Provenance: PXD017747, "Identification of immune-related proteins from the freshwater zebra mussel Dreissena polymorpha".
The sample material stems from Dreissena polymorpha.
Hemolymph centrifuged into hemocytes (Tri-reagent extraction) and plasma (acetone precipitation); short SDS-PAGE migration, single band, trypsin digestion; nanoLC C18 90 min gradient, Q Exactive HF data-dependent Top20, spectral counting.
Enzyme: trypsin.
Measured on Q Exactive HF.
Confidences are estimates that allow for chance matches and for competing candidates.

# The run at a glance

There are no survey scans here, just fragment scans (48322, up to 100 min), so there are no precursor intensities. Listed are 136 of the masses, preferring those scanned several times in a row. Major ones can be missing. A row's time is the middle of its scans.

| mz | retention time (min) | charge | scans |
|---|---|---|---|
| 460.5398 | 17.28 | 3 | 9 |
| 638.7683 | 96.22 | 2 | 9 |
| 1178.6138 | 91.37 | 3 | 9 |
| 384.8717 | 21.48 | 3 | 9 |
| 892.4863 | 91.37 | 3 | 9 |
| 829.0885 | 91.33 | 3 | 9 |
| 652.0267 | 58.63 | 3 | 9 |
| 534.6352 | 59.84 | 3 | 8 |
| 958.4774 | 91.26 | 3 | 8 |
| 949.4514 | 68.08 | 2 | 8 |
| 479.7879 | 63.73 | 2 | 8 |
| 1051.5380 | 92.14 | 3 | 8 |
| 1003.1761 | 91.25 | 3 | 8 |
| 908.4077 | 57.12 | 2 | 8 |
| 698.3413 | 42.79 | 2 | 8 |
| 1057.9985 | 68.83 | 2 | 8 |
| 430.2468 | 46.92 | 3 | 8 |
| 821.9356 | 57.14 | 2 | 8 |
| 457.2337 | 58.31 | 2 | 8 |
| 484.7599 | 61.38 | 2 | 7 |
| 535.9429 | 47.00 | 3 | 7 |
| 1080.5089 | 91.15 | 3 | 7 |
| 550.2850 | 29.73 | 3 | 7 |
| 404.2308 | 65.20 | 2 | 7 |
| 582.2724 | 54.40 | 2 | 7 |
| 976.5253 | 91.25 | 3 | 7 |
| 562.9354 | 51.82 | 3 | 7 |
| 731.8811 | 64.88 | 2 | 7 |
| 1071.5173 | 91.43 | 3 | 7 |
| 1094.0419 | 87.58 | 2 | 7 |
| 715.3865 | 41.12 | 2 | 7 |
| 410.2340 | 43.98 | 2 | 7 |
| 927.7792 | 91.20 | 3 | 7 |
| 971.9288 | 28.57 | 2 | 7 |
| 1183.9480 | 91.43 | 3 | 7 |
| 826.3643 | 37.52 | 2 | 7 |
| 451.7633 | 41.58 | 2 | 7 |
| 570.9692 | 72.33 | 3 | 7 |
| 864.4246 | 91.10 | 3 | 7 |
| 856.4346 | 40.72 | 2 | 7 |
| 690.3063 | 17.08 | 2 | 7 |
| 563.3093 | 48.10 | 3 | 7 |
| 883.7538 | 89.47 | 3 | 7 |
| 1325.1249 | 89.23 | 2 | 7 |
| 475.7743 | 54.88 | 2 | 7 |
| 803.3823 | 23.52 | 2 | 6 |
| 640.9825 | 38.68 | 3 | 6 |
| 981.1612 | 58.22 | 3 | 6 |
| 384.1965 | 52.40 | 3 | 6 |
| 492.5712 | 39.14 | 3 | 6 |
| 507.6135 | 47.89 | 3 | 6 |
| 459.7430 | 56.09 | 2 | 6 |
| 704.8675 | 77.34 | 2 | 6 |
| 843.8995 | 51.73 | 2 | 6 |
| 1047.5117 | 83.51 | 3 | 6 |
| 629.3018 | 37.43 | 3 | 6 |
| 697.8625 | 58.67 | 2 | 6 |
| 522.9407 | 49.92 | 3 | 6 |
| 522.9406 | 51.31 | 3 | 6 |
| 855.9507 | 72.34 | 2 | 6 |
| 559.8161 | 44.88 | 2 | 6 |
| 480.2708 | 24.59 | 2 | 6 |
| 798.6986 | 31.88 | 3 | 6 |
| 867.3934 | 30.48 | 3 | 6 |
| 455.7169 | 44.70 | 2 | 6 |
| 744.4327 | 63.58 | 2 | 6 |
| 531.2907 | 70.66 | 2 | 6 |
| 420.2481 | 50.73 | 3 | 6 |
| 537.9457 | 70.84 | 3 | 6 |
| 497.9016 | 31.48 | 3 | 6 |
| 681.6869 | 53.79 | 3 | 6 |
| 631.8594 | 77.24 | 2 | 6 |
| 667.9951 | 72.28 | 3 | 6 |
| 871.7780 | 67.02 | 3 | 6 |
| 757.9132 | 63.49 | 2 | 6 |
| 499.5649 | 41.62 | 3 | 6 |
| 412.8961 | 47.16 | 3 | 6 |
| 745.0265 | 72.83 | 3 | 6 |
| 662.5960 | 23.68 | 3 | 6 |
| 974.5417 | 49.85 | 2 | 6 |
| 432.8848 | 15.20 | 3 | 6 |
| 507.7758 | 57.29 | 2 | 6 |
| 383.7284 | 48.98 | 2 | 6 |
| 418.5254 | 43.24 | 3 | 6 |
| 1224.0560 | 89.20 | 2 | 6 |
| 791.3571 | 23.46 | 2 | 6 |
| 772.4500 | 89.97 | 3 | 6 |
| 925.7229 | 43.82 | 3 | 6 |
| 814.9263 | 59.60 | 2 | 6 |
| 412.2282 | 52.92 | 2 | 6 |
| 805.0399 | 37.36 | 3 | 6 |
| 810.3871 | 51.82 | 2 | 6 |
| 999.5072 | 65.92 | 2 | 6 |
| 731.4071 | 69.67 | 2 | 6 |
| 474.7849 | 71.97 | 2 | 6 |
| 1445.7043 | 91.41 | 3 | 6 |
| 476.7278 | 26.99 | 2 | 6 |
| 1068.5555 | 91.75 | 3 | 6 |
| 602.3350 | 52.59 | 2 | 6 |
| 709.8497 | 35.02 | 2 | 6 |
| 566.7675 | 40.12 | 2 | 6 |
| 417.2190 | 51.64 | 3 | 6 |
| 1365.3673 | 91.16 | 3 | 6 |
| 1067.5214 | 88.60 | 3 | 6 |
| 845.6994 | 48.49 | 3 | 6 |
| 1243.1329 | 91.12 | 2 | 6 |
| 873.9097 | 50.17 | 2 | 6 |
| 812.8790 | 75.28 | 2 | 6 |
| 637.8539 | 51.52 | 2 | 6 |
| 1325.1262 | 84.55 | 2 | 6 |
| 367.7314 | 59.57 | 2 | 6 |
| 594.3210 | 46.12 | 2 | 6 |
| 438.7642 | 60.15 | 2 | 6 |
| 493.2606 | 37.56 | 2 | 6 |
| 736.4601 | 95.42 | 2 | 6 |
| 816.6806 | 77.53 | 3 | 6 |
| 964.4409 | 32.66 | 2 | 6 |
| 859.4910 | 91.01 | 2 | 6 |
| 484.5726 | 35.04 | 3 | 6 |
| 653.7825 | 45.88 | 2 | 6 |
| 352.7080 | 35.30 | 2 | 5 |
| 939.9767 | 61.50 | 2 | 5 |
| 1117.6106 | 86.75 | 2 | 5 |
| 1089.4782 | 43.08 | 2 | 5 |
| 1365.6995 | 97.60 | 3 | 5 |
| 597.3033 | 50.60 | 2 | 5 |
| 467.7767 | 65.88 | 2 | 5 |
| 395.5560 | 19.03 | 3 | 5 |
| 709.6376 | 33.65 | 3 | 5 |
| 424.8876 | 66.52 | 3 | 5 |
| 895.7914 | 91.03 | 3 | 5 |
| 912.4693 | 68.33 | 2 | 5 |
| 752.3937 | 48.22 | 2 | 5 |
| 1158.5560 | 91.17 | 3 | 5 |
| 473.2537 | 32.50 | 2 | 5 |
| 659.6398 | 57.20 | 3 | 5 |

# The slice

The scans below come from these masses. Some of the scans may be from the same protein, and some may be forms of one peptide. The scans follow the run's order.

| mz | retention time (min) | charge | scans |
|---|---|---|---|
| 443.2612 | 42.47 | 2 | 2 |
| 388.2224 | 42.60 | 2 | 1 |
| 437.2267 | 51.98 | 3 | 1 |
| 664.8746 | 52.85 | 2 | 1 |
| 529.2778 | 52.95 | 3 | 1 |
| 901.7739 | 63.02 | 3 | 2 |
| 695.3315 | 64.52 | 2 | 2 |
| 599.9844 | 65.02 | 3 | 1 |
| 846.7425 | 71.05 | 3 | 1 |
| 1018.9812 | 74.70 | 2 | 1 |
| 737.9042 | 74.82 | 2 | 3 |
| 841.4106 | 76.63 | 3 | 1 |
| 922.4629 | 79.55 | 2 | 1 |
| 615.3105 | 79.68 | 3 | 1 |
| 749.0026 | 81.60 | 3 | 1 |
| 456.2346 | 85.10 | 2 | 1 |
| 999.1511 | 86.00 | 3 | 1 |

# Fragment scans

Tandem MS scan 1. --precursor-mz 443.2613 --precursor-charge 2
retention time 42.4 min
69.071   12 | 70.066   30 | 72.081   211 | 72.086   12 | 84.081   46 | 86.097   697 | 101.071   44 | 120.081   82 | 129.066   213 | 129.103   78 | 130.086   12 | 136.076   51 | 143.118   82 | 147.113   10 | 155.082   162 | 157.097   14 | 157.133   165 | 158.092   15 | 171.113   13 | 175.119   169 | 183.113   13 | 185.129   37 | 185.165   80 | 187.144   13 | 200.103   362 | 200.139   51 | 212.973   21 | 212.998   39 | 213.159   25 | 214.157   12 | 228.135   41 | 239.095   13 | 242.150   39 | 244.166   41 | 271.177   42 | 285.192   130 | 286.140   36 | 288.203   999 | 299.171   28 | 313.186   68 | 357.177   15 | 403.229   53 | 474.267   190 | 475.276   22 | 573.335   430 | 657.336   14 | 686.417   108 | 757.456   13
Interpretation: AGAIVADIR
Confidence in the match: confident
Assignments: 175.119 y1 +R, 288.203 y2 +I, 403.229 y3 +D, 474.267 y4 +A, 573.335 y5 +V, 686.417 y6 +I, 757.456 y7 +A, 129.066 b2 +AG, 200.103 b3 +A, 313.186 b4 +I, 158.092 y1-NH3, 271.177 y2-NH3, 101.071 a2, 285.192 a4, 143.118 internal-VA-CO, 157.133 internal-AI-CO, 171.113 internal-VA, 185.129 internal-AI, 185.165 internal-IV-CO, 213.159 internal-IV, 242.150 internal-GAI, 286.140 internal-VAD, 72.081 imm(V), 86.097 imm(L/I)

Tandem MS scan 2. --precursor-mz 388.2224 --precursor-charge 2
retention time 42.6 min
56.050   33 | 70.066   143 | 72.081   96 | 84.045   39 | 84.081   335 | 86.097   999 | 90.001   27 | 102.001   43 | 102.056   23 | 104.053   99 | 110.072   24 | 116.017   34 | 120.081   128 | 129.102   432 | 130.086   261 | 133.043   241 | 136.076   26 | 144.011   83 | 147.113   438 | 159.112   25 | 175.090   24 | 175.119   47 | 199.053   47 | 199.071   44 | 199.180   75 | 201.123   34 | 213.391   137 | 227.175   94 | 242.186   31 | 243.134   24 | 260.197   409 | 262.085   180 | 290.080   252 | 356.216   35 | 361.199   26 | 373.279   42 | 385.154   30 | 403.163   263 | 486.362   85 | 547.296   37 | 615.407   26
Interpretation: no confident match

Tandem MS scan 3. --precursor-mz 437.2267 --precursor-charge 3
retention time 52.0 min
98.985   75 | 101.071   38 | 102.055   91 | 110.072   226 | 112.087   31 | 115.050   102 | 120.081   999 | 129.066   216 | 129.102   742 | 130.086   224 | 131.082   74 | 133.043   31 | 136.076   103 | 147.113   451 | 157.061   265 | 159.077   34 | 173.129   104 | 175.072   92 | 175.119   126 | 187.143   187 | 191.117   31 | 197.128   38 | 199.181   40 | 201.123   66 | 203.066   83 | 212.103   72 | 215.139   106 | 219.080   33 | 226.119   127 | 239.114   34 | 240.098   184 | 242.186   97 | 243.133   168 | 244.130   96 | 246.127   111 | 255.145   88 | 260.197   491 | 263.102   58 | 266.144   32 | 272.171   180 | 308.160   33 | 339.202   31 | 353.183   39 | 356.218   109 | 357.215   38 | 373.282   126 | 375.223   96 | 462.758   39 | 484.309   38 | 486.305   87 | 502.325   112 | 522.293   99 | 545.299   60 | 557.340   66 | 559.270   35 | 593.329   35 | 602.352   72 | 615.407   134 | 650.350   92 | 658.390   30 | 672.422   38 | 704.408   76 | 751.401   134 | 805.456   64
Interpretation: SDDKITGAFDLK
Confidence in the match: confident
Assignments: 147.113 y1 +K, 260.197 y2 +L, 375.223 y3 +D, 522.293 y4 +F, 593.329 y5 +A, 650.350 y6 +G, 751.401 y7 +T, 203.066 b2 +SD, 559.270 b5 +DKI, 129.102 y1-H2O, 130.086 y1-NH3, 242.186 y2-H2O, 357.215 y3-H2O, 545.299 y10-H2O^2, 175.072 a2, 120.081 imm(F)

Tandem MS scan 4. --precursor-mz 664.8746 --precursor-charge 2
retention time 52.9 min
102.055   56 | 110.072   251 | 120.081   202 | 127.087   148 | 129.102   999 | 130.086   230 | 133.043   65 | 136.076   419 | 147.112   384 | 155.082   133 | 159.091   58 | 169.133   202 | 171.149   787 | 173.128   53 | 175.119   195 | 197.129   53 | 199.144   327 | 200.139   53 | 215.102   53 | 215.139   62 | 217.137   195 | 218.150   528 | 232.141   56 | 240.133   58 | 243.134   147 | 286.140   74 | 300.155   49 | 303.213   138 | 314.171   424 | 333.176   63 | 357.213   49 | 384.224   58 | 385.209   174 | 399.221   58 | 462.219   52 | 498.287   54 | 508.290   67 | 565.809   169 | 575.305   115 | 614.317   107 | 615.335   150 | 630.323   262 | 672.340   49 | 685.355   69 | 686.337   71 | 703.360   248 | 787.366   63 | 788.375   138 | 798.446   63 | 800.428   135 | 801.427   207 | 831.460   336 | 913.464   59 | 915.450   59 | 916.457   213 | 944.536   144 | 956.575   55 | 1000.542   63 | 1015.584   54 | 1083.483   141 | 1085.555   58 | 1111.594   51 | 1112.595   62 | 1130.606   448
Interpretation: VVDALKQIEDAK
Confidence in the match: confident
Assignments: 147.112 y1 +K, 218.150 y2 +A, 333.176 y3 +D, 462.219 y4 +E, 575.305 y5 +I, 703.360 y6 +Q, 831.460 y7 +K, 944.536 y8 +L, 1015.584 y9 +A, 508.290 y9^2, 1130.606 y10 +D, 565.809 y10^2, 615.335 y11^2 +V, 199.144 b2 +VV, 314.171 b3 +D, 385.209 b4 +A, 498.287 b5 +L, 1111.594 b10, 129.102 y1-H2O, 130.086 y1-NH3, 200.139 y2-H2O, 685.355 y6-H2O, 686.337 y6-NH3, 1112.595 y10-H2O, 171.149 a2, 357.213 a4, 215.102 internal-VD, 215.139 internal-IE-CO, 243.134 internal-IE, 286.140 internal-VDA, 300.155 internal-DAL, 399.221 internal-VDAL, 102.055 imm(E)

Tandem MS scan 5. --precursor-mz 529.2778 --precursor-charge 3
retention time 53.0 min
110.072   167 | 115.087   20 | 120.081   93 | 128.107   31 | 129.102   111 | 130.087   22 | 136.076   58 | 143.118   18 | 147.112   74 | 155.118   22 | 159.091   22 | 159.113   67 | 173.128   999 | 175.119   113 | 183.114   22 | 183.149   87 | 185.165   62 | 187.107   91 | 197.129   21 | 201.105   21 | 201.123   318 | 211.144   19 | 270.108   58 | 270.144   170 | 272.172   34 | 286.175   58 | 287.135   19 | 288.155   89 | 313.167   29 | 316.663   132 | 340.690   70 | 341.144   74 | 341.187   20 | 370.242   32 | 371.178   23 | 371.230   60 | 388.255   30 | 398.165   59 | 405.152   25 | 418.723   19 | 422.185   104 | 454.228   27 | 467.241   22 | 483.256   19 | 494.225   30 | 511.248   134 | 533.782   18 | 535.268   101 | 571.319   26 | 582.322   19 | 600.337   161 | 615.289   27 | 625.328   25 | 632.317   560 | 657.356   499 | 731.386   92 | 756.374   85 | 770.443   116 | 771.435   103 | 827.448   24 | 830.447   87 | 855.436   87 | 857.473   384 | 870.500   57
Interpretation: GKLDNPMVVPIC[+57.0215]SR
Confidence in the match: confident
Assignments: 175.119 y1 +R, 422.185 y3 +C[+57.0215]S, 535.268 y4 +I, 632.317 y5 +P, 316.663 y5^2, 731.386 y6 +V, 830.447 y7 +V, 625.328 b6, 313.167 b6^2, 756.374 b7 +M, 855.436 b8 +V, 405.152 y3-NH3, 615.289 y5-NH3, 511.248 b5-NH3, 827.448 a8

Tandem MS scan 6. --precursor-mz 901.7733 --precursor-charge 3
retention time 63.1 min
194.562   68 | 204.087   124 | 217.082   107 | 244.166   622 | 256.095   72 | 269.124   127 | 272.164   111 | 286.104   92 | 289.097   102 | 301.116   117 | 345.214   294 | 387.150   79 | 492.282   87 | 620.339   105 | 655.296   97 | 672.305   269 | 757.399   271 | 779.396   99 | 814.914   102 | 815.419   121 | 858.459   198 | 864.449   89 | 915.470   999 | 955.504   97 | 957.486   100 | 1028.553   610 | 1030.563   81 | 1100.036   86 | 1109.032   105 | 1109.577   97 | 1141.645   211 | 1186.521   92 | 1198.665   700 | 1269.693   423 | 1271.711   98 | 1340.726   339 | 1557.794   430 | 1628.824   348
Interpretation: LASSETSNGEVAGC[+57.0215]AAGLLGTHQFTPK
Confidence in the match: confident
Assignments: 244.166 y2 +PK, 345.214 y3 +T, 492.282 y4 +F, 620.339 y5 +Q, 757.399 y6 +H, 915.470 y8 +GT, 1028.553 y9 +L, 1141.645 y10 +L, 1198.665 y11 +G, 1269.693 y12 +A, 1340.726 y13 +A, 1557.794 y15 +GC[+57.0215], 779.396 y15^2, 1628.824 y16 +A, 814.914 y16^2, 864.449 y17^2 +V, 957.486 y19^2 +GE, 272.164 b3 +LAS, 1100.036 y22-NH3^2, 1186.521 b13-NH3, 217.082 internal-SE, 289.097 internal-AGC[+57.0215], 301.116 internal-NGE, 815.419 y16^2 isotope

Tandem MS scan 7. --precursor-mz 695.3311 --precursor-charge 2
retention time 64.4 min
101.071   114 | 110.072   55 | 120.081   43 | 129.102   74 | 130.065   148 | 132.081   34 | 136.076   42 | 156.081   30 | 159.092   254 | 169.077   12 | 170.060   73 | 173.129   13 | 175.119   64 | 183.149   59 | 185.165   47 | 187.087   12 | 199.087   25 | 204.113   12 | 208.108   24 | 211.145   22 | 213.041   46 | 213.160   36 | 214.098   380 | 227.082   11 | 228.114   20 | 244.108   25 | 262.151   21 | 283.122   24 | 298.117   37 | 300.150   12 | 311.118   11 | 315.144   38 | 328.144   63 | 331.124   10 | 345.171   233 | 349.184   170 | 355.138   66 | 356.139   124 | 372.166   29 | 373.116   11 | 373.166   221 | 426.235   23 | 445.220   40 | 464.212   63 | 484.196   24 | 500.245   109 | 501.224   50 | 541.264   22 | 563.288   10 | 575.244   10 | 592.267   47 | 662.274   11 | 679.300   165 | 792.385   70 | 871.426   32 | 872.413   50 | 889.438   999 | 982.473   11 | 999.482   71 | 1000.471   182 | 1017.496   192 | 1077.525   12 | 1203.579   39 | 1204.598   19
Interpretation: WWQPLSQDSSR
Confidence in the match: leaning
Assignments: 175.119 y1 +R, 262.151 y2 +S, 349.184 y3 +S, 464.212 y4 +D, 592.267 y5 +Q, 679.300 y6 +S, 792.385 y7 +L, 889.438 y8 +P, 445.220 y8^2, 1017.496 y9 +Q, 1203.579 y10 +W, 373.166 b2 +WW, 501.224 b3 +Q, 575.244 y5-NH3, 662.274 y6-NH3, 871.426 y8-H2O, 872.413 y8-NH3, 999.482 y9-H2O, 1000.471 y9-NH3, 500.245 y9-H2O^2, 484.196 b3-NH3, 345.171 a2, 183.149 internal-PL-CO, 211.145 internal-PL, 315.144 internal-WQ, 331.124 internal-SQD, 426.235 internal-QPLS, 541.264 internal-PLSQD, 101.071 imm(Q), 159.092 imm(W)

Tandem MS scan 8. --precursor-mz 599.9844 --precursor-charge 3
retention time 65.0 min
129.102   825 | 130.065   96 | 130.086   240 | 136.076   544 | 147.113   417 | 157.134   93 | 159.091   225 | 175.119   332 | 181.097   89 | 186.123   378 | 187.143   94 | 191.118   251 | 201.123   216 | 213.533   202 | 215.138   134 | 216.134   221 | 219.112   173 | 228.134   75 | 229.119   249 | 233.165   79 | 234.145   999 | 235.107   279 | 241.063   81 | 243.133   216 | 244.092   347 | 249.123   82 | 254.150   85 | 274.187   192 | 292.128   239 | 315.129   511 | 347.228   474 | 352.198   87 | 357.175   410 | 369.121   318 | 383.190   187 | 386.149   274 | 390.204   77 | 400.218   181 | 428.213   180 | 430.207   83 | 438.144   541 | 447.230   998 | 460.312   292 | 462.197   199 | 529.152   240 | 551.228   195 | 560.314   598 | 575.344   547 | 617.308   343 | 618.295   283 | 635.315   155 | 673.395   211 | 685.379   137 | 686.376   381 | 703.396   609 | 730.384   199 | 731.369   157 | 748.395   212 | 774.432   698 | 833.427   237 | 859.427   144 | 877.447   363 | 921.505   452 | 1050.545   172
Interpretation: GKYQGTIEFAQDIISK
Confidence in the match: confident
Assignments: 147.113 y1 +K, 234.145 y2 +S, 347.228 y3 +I, 460.312 y4 +I, 575.344 y5 +D, 703.396 y6 +Q, 352.198 y6^2, 774.432 y7 +A, 921.505 y8 +F, 1050.545 y9 +E, 186.123 b2 +GK, 635.315 b6, 748.395 b7 +I, 877.447 b8 +E, 129.102 y1-H2O, 130.086 y1-NH3, 216.134 y2-H2O, 685.379 y6-H2O, 686.376 y6-NH3, 617.308 b6-H2O, 618.295 b6-NH3, 730.384 b7-H2O, 731.369 b7-NH3, 859.427 b8-H2O, 187.143 internal-TI-CO, 191.118 internal-FA-CO, 201.123 internal-IS, 215.138 internal-TI, 219.112 internal-FA, 229.119 internal-DI, 243.133 internal-IE, 244.092 internal-QD, 292.128 internal-YQ, 315.129 internal-AQD, 357.175 internal-QDI, 390.204 internal-IEF, 400.218 internal-QGTI, 428.213 internal-AQDI, 462.197 internal-FAQD, 136.076 imm(Y)

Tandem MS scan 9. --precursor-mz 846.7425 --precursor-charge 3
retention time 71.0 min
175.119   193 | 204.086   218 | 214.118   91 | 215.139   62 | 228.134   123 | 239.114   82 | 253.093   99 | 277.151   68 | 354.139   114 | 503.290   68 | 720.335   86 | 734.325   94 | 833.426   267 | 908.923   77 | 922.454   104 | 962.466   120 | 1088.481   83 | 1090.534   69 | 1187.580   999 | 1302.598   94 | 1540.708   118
Interpretation: LGGM[+15.9949]SFLYITHDPQEGC[+57.0215]ITLNR
Confidence in the match: confident
Assignments: 175.119 y1 +R, 503.290 y4 +TLN, 833.426 y7 +GC[+57.0215]I, 962.466 y8 +E, 1090.534 y9 +Q, 1187.580 y10 +P, 1302.598 y11 +D, 720.335 y12^2 +H, 1540.708 y13 +T, 908.923 y15^2 +YI, 228.134 b3 +LGG, 215.139 internal-IT, 239.114 internal-TH, 253.093 internal-HD, 277.151 internal-LY, 354.139 internal-THD

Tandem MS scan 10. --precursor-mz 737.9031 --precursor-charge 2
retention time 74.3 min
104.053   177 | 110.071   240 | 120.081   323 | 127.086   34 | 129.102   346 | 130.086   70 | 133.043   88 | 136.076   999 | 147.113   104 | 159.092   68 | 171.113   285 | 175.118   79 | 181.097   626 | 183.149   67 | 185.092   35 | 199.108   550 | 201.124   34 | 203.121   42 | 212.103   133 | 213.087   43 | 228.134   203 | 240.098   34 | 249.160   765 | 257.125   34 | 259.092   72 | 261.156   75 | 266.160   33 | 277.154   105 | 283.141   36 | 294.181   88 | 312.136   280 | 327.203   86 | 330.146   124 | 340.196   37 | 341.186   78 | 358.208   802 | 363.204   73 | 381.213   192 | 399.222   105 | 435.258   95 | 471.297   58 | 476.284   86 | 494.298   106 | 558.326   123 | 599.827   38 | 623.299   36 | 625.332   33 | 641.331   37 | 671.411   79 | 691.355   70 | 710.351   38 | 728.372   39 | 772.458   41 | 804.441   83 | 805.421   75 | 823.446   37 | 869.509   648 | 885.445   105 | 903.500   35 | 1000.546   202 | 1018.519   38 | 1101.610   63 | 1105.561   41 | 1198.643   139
Interpretation: YIPTMPTISIPNK
Confidence in the match: confident
Assignments: 147.113 y1 +K, 261.156 y2 +N, 358.208 y3 +P, 471.297 y4 +I, 558.326 y5 +S, 671.411 y6 +I, 772.458 y7 +T, 869.509 y8 +P, 435.258 y8^2, 1000.546 y9 +M, 1101.610 y10 +T, 1198.643 y11 +P, 599.827 y11^2, 277.154 b2 +YI, 129.102 y1-H2O, 130.086 y1-NH3, 340.196 y3-H2O, 341.186 y3-NH3, 327.203 y6-H2O^2, 249.160 a2, 171.113 internal-PT-CO, 181.097 internal-PT-H2O, 199.108 internal-PT, 201.124 internal-IS, 212.103 internal-PN, 312.136 internal-PTM-H2O, 330.146 internal-PTM, 399.222 internal-PTIS, 641.331 internal-PTMPTI, 104.053 imm(M), 136.076 imm(Y)

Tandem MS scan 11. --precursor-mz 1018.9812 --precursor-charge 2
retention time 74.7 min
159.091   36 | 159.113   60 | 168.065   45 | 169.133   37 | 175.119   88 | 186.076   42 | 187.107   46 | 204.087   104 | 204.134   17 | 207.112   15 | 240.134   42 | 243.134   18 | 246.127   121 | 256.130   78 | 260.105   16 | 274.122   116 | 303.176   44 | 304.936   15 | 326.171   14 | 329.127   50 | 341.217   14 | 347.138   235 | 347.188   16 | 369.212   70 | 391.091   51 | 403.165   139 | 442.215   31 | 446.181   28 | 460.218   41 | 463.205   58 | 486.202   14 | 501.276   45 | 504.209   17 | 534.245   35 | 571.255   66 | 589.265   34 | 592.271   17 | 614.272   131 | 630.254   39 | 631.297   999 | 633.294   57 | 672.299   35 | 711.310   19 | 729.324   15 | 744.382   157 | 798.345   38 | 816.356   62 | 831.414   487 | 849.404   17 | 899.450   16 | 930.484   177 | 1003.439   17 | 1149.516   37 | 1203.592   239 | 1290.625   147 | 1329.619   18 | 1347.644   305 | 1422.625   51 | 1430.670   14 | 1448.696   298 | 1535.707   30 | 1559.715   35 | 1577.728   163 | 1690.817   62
Interpretation: SVC[+57.0215]LETGSWSVSLPAC[+57.0215]QR
Confidence in the match: leaning
Assignments: 175.119 y1 +R, 303.176 y2 +Q, 463.205 y3 +C[+57.0215], 534.245 y4 +A, 631.297 y5 +P, 744.382 y6 +L, 831.414 y7 +S, 930.484 y8 +V, 1203.592 y10 +WS, 1290.625 y11 +S, 1347.644 y12 +G, 1448.696 y13 +T, 1577.728 y14 +E, 1690.817 y15 +L, 187.107 b2 +SV, 347.138 b3 +C[+57.0215], 460.218 b4 +L, 589.265 b5 +E, 446.181 y3-NH3, 614.272 y5-NH3, 1430.670 y13-H2O, 1559.715 y14-H2O, 329.127 b3-H2O, 442.215 b4-H2O, 571.255 b5-H2O, 672.299 b6-H2O, 729.324 b7-H2O, 816.356 b8-H2O, 159.113 a2, 243.134 internal-LE, 246.127 internal-C[+57.0215]L-CO, 260.105 internal-VC[+57.0215], 274.122 internal-C[+57.0215]L, 369.212 internal-SLPA, 403.165 internal-C[+57.0215]LE, 504.209 internal-C[+57.0215]LET, 159.091 imm(W)

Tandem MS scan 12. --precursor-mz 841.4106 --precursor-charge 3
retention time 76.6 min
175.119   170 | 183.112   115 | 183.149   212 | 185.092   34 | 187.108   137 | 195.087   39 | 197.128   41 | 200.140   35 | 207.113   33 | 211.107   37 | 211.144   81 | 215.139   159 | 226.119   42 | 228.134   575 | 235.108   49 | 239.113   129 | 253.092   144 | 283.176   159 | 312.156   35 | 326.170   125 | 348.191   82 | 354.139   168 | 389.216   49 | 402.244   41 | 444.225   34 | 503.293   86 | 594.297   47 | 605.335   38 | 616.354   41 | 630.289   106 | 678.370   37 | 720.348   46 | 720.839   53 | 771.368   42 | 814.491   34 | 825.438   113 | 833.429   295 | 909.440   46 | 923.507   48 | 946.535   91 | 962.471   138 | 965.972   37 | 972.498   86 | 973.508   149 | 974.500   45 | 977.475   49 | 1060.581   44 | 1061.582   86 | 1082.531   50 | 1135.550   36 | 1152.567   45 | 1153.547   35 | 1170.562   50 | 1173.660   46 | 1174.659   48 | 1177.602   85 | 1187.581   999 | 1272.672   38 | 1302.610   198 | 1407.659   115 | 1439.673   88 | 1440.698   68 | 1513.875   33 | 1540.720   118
Against scan 9, this peptide measures about 16.00 Da lighter. Recurring here: that scan's y1, y4, y7, y8, y10, y11, y12^2 and y13.
Interpretation: LGGMSFLYITHDPQEGC[+57.0215]ITLNR
Confidence in the match: confident
Assignments: 175.119 y1 +R, 402.244 y3 +LN, 503.293 y4 +T, 833.429 y7 +GC[+57.0215]I, 962.471 y8 +E, 1187.581 y10 +PQ, 594.297 y10^2, 1302.610 y11 +D, 1439.673 y12 +H, 720.348 y12^2, 1540.720 y13 +T, 1082.531 y18^2, 228.134 b3 +LGG, 1170.562 y10-NH3, 200.140 a3, 197.128 internal-IT-H2O, 207.113 internal-SF-CO, 215.139 internal-IT, 226.119 internal-PQ, 235.108 internal-SF, 239.113 internal-TH, 253.092 internal-HD, 348.191 internal-SFL, 354.139 internal-THD

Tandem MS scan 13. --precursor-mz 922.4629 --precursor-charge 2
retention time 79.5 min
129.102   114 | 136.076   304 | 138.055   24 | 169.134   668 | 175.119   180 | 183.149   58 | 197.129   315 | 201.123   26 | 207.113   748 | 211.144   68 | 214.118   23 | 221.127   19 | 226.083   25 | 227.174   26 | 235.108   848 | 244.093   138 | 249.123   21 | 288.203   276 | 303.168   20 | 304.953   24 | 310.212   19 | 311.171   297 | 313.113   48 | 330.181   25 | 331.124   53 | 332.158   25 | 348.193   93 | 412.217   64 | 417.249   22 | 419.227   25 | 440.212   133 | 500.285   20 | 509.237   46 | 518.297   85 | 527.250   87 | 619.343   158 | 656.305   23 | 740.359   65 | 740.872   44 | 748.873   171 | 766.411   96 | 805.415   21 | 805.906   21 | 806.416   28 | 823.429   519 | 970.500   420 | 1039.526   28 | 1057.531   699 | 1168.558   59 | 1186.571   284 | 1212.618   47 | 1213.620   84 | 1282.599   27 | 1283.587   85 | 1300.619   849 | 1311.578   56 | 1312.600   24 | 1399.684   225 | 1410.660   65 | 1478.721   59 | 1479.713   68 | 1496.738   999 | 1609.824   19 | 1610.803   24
Interpretation: AYLPVNESFGFTTELR
Confidence in the match: confident
Assignments: 175.119 y1 +R, 288.203 y2 +L, 417.249 y3 +E, 518.297 y4 +T, 619.343 y5 +T, 766.411 y6 +F, 823.429 y7 +G, 970.500 y8 +F, 1057.531 y9 +S, 1186.571 y10 +E, 1300.619 y11 +N, 1399.684 y12 +V, 1496.738 y13 +P, 748.873 y13^2, 1609.824 y14 +L, 805.415 y14^2, 235.108 b2 +AY, 348.193 b3 +L, 500.285 y4-H2O, 1039.526 y9-H2O, 1168.558 y10-H2O, 1282.599 y11-H2O, 1283.587 y11-NH3, 1478.721 y13-H2O, 1479.713 y13-NH3, 740.359 y13-NH3^2, 330.181 b3-H2O, 1410.660 b13-NH3, 207.113 a2, 169.134 internal-PV-CO, 183.149 internal-LP-CO, 197.129 internal-PV, 211.144 internal-LP, 214.118 internal-VN, 221.127 internal-FT-CO, 226.083 internal-NE-H2O, 244.093 internal-NE, 249.123 internal-FT, 310.212 internal-LPV, 311.171 internal-PVN, 313.113 internal-NES-H2O, 331.124 internal-NES, 440.212 internal-PVNE, 527.250 internal-PVNES, 136.076 imm(Y)

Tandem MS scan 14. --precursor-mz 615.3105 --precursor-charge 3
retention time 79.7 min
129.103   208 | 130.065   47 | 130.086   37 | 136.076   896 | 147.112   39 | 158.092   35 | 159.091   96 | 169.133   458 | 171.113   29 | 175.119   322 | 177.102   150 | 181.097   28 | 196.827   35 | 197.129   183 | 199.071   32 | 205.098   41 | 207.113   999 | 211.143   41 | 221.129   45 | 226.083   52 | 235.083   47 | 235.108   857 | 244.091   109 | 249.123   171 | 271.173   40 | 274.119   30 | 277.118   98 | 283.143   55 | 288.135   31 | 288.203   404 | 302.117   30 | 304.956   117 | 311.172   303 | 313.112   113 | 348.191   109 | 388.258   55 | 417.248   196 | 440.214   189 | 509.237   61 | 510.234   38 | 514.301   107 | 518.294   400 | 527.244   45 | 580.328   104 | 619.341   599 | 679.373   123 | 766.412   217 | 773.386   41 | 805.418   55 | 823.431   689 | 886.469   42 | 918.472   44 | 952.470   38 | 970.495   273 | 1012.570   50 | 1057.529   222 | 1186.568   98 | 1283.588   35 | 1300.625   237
Same neutral mass as scan 13, at another charge and at about the same time. Recurring here: scan 13's y5, y6, y7, y8, y9, y10, y11 and y14^2.
Interpretation: AYLPVNESFGFTTELR
Confidence in the match: confident
Assignments: 175.119 y1 +R, 288.203 y2 +L, 417.248 y3 +E, 518.294 y4 +T, 619.341 y5 +T, 766.412 y6 +F, 823.431 y7 +G, 970.495 y8 +F, 1057.529 y9 +S, 1186.568 y10 +E, 1300.625 y11 +N, 805.418 y14^2 +LPV, 235.108 b2 +AY, 348.191 b3 +L, 158.092 y1-NH3, 271.173 y2-NH3, 1283.588 y11-NH3, 207.113 a2, 169.133 internal-PV-CO, 177.102 internal-FG-CO, 197.129 internal-PV, 205.098 internal-FG, 211.143 internal-LP, 221.129 internal-FT-CO, 226.083 internal-NE-H2O, 244.091 internal-NE, 249.123 internal-FT, 311.172 internal-PVN, 440.214 internal-PVNE, 527.244 internal-PVNES, 136.076 imm(Y)

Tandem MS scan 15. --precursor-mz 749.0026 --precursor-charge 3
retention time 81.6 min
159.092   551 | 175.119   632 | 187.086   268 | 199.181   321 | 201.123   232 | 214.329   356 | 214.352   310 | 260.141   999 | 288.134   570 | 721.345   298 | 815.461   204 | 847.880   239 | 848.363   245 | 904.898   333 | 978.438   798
Interpretation: TWFNWLENC[+57.0215]RDWC[+57.0215]ISR via the M+2 peak
Confidence in the match: fairly confident
Assignments: 175.119 y1 +R, 721.345 y5, 847.880 y12^2, 904.898 y13^2 +N, 978.438 y14^2 +F, 288.134 b2 +TW, 260.141 a2, 201.123 internal-IS, 159.092 imm(W)

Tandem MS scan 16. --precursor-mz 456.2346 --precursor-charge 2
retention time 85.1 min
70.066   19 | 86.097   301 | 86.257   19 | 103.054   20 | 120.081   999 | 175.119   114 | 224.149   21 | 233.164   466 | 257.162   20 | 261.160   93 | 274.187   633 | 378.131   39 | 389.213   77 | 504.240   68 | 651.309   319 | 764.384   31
Interpretation: FLNEFNK
Confidence in the match: leaning
Assignments: 764.384 y6, 261.160 b2 +FL, 504.240 b4 +NE, 651.309 b5 +F, 233.164 a2, 86.097 imm(L/I), 120.081 imm(F)

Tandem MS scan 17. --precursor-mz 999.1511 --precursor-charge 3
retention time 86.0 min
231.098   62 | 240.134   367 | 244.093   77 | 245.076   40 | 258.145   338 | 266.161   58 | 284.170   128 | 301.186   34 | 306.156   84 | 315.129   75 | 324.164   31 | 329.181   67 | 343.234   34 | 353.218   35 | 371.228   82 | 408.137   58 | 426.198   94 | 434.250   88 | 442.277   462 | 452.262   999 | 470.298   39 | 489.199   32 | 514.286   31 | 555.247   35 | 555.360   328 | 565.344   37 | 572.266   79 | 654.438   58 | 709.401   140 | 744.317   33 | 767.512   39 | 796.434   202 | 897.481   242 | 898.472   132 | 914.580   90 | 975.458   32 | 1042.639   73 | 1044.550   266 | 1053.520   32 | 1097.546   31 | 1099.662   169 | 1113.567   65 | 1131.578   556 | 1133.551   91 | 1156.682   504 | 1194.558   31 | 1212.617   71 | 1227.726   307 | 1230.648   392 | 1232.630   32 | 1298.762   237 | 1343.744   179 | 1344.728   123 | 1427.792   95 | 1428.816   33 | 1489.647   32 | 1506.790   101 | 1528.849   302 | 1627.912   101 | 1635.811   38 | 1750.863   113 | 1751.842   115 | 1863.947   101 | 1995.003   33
Interpretation: ASVANETEAQMLDEYIVSFTSGSIPAHK
Confidence in the match: confident
Assignments: 284.170 y2 +HK, 452.262 y4 +PA, 565.344 y5 +I, 709.401 y7 +GS, 796.434 y8 +S, 897.481 y9 +T, 1044.550 y10 +F, 1131.578 y11 +S, 1230.648 y12 +V, 1343.744 y13 +I, 1506.790 y14 +Y, 1750.863 y16 +DE, 1863.947 y17 +L, 1995.003 y18 +M, 1097.546 y20^2 +AQ, 258.145 b3 +ASV, 329.181 b4 +A, 572.266 b6 +NE, 1489.647 b14, 266.161 y2-H2O, 434.250 y4-H2O, 1113.567 y11-H2O, 1053.520 y19-NH3^2, 240.134 b3-H2O, 426.198 b5-NH3, 555.247 b6-NH3, 301.186 a4, 231.098 internal-ET, 244.093 internal-NE, 245.076 internal-DE, 306.156 internal-PAH, 315.129 internal-ANE, 408.137 internal-DEY, 489.199 internal-MLDE
Likely also present: SVAIVTEAAGGGAFLVLPLGR, 2+, precursor 999.58. Ions: 371.228 b4, 442.277 y4, 470.298 b5, 555.360 y5, 767.512 y7, 914.580 y8, 1042.639 y10, 1099.662 y11, 1156.682 y12, 1227.726 y13, 1298.762 y14, 1427.792 y15, 1528.849 y16, 1627.912 y17

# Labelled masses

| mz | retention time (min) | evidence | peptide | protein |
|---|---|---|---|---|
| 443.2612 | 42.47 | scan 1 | AGAIVADIR | Elongation factor EFG domain-containing protein (A0A9D4QL98) |
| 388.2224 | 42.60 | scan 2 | unassigned | - |
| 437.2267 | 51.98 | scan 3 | SDDKITGAFDLK | VWFD domain-containing protein (A0A9D3YFR2) |
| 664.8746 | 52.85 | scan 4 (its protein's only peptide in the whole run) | VVDALKQIEDAK | C1q domain-containing protein (A0A9D4FUS3) (rests on one peptide) |
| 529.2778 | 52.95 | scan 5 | GKLDNPMVVPIC[+57.0215]SR | Valine--tRNA ligase (A0A9D4R1F4) |
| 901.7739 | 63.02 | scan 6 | LASSETSNGEVAGC[+57.0215]AAGLLGTHQFTPK | Dipeptidyl peptidase 3 (A0A9D4QVA4) |
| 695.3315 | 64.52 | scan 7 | WWQPLSQDSSR (uncertain) | - |
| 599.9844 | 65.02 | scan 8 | GKYQGTIEFAQDIISK | VWFD domain-containing protein (A0A9D3YFR2) |
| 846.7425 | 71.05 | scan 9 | LGGM[+15.9949]SFLYITHDPQEGC[+57.0215]ITLNR | Profilin (A0A9D4H676) |
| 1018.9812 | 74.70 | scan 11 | SVC[+57.0215]LETGSWSVSLPAC[+57.0215]QR (uncertain) | - |
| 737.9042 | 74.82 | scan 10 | YIPTMPTISIPNK | VWFD domain-containing protein (A0A9D3YFR2) |
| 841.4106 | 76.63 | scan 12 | LGGMSFLYITHDPQEGC[+57.0215]ITLNR | Profilin (A0A9D4H676) |
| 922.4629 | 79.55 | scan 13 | AYLPVNESFGFTTELR | Elongation factor EFG domain-containing protein (A0A9D4QL98) |
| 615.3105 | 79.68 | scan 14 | AYLPVNESFGFTTELR | Elongation factor EFG domain-containing protein (A0A9D4QL98) |
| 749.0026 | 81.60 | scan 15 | TWFNWLENC[+57.0215]RDWC[+57.0215]ISR via the M+2 peak | Valine--tRNA ligase (A0A9D4R1F4) |
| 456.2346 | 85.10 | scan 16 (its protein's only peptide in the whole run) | FLNEFNK (uncertain) | EGF-like domain-containing protein (A0A9D4GIY6), if the peptide is right (rests on one peptide) |
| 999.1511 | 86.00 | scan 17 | ASVANETEAQMLDEYIVSFTSGSIPAHK | Dipeptidyl peptidase 3 (A0A9D4QVA4) |

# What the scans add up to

- Scans 1, 13 and 14: 2 peptides of Elongation factor EFG domain-containing protein (DPMN_107684, A0A9D4QL98). These scans cover residues 53-68 and 99-107 of its 126 residues.
- Scans 3, 8 and 10: 3 peptides of VWFD domain-containing protein (DPMN_085264, A0A9D3YFR2). These scans cover residues 2475-2490, 2681-2692 and 3122-3134 of its 3303 residues.
- Scans 5 and 15: 2 peptides of Valine--tRNA ligase (DPMN_092184, A0A9D4R1F4). These scans cover residues 447-460 and 503-518 of its 1059 residues.
- Scans 6 and 17: 2 peptides of Dipeptidyl peptidase 3 (DPMN_086530, A0A9D4QVA4). These scans cover residues 236-262 and 293-320 of its 459 residues.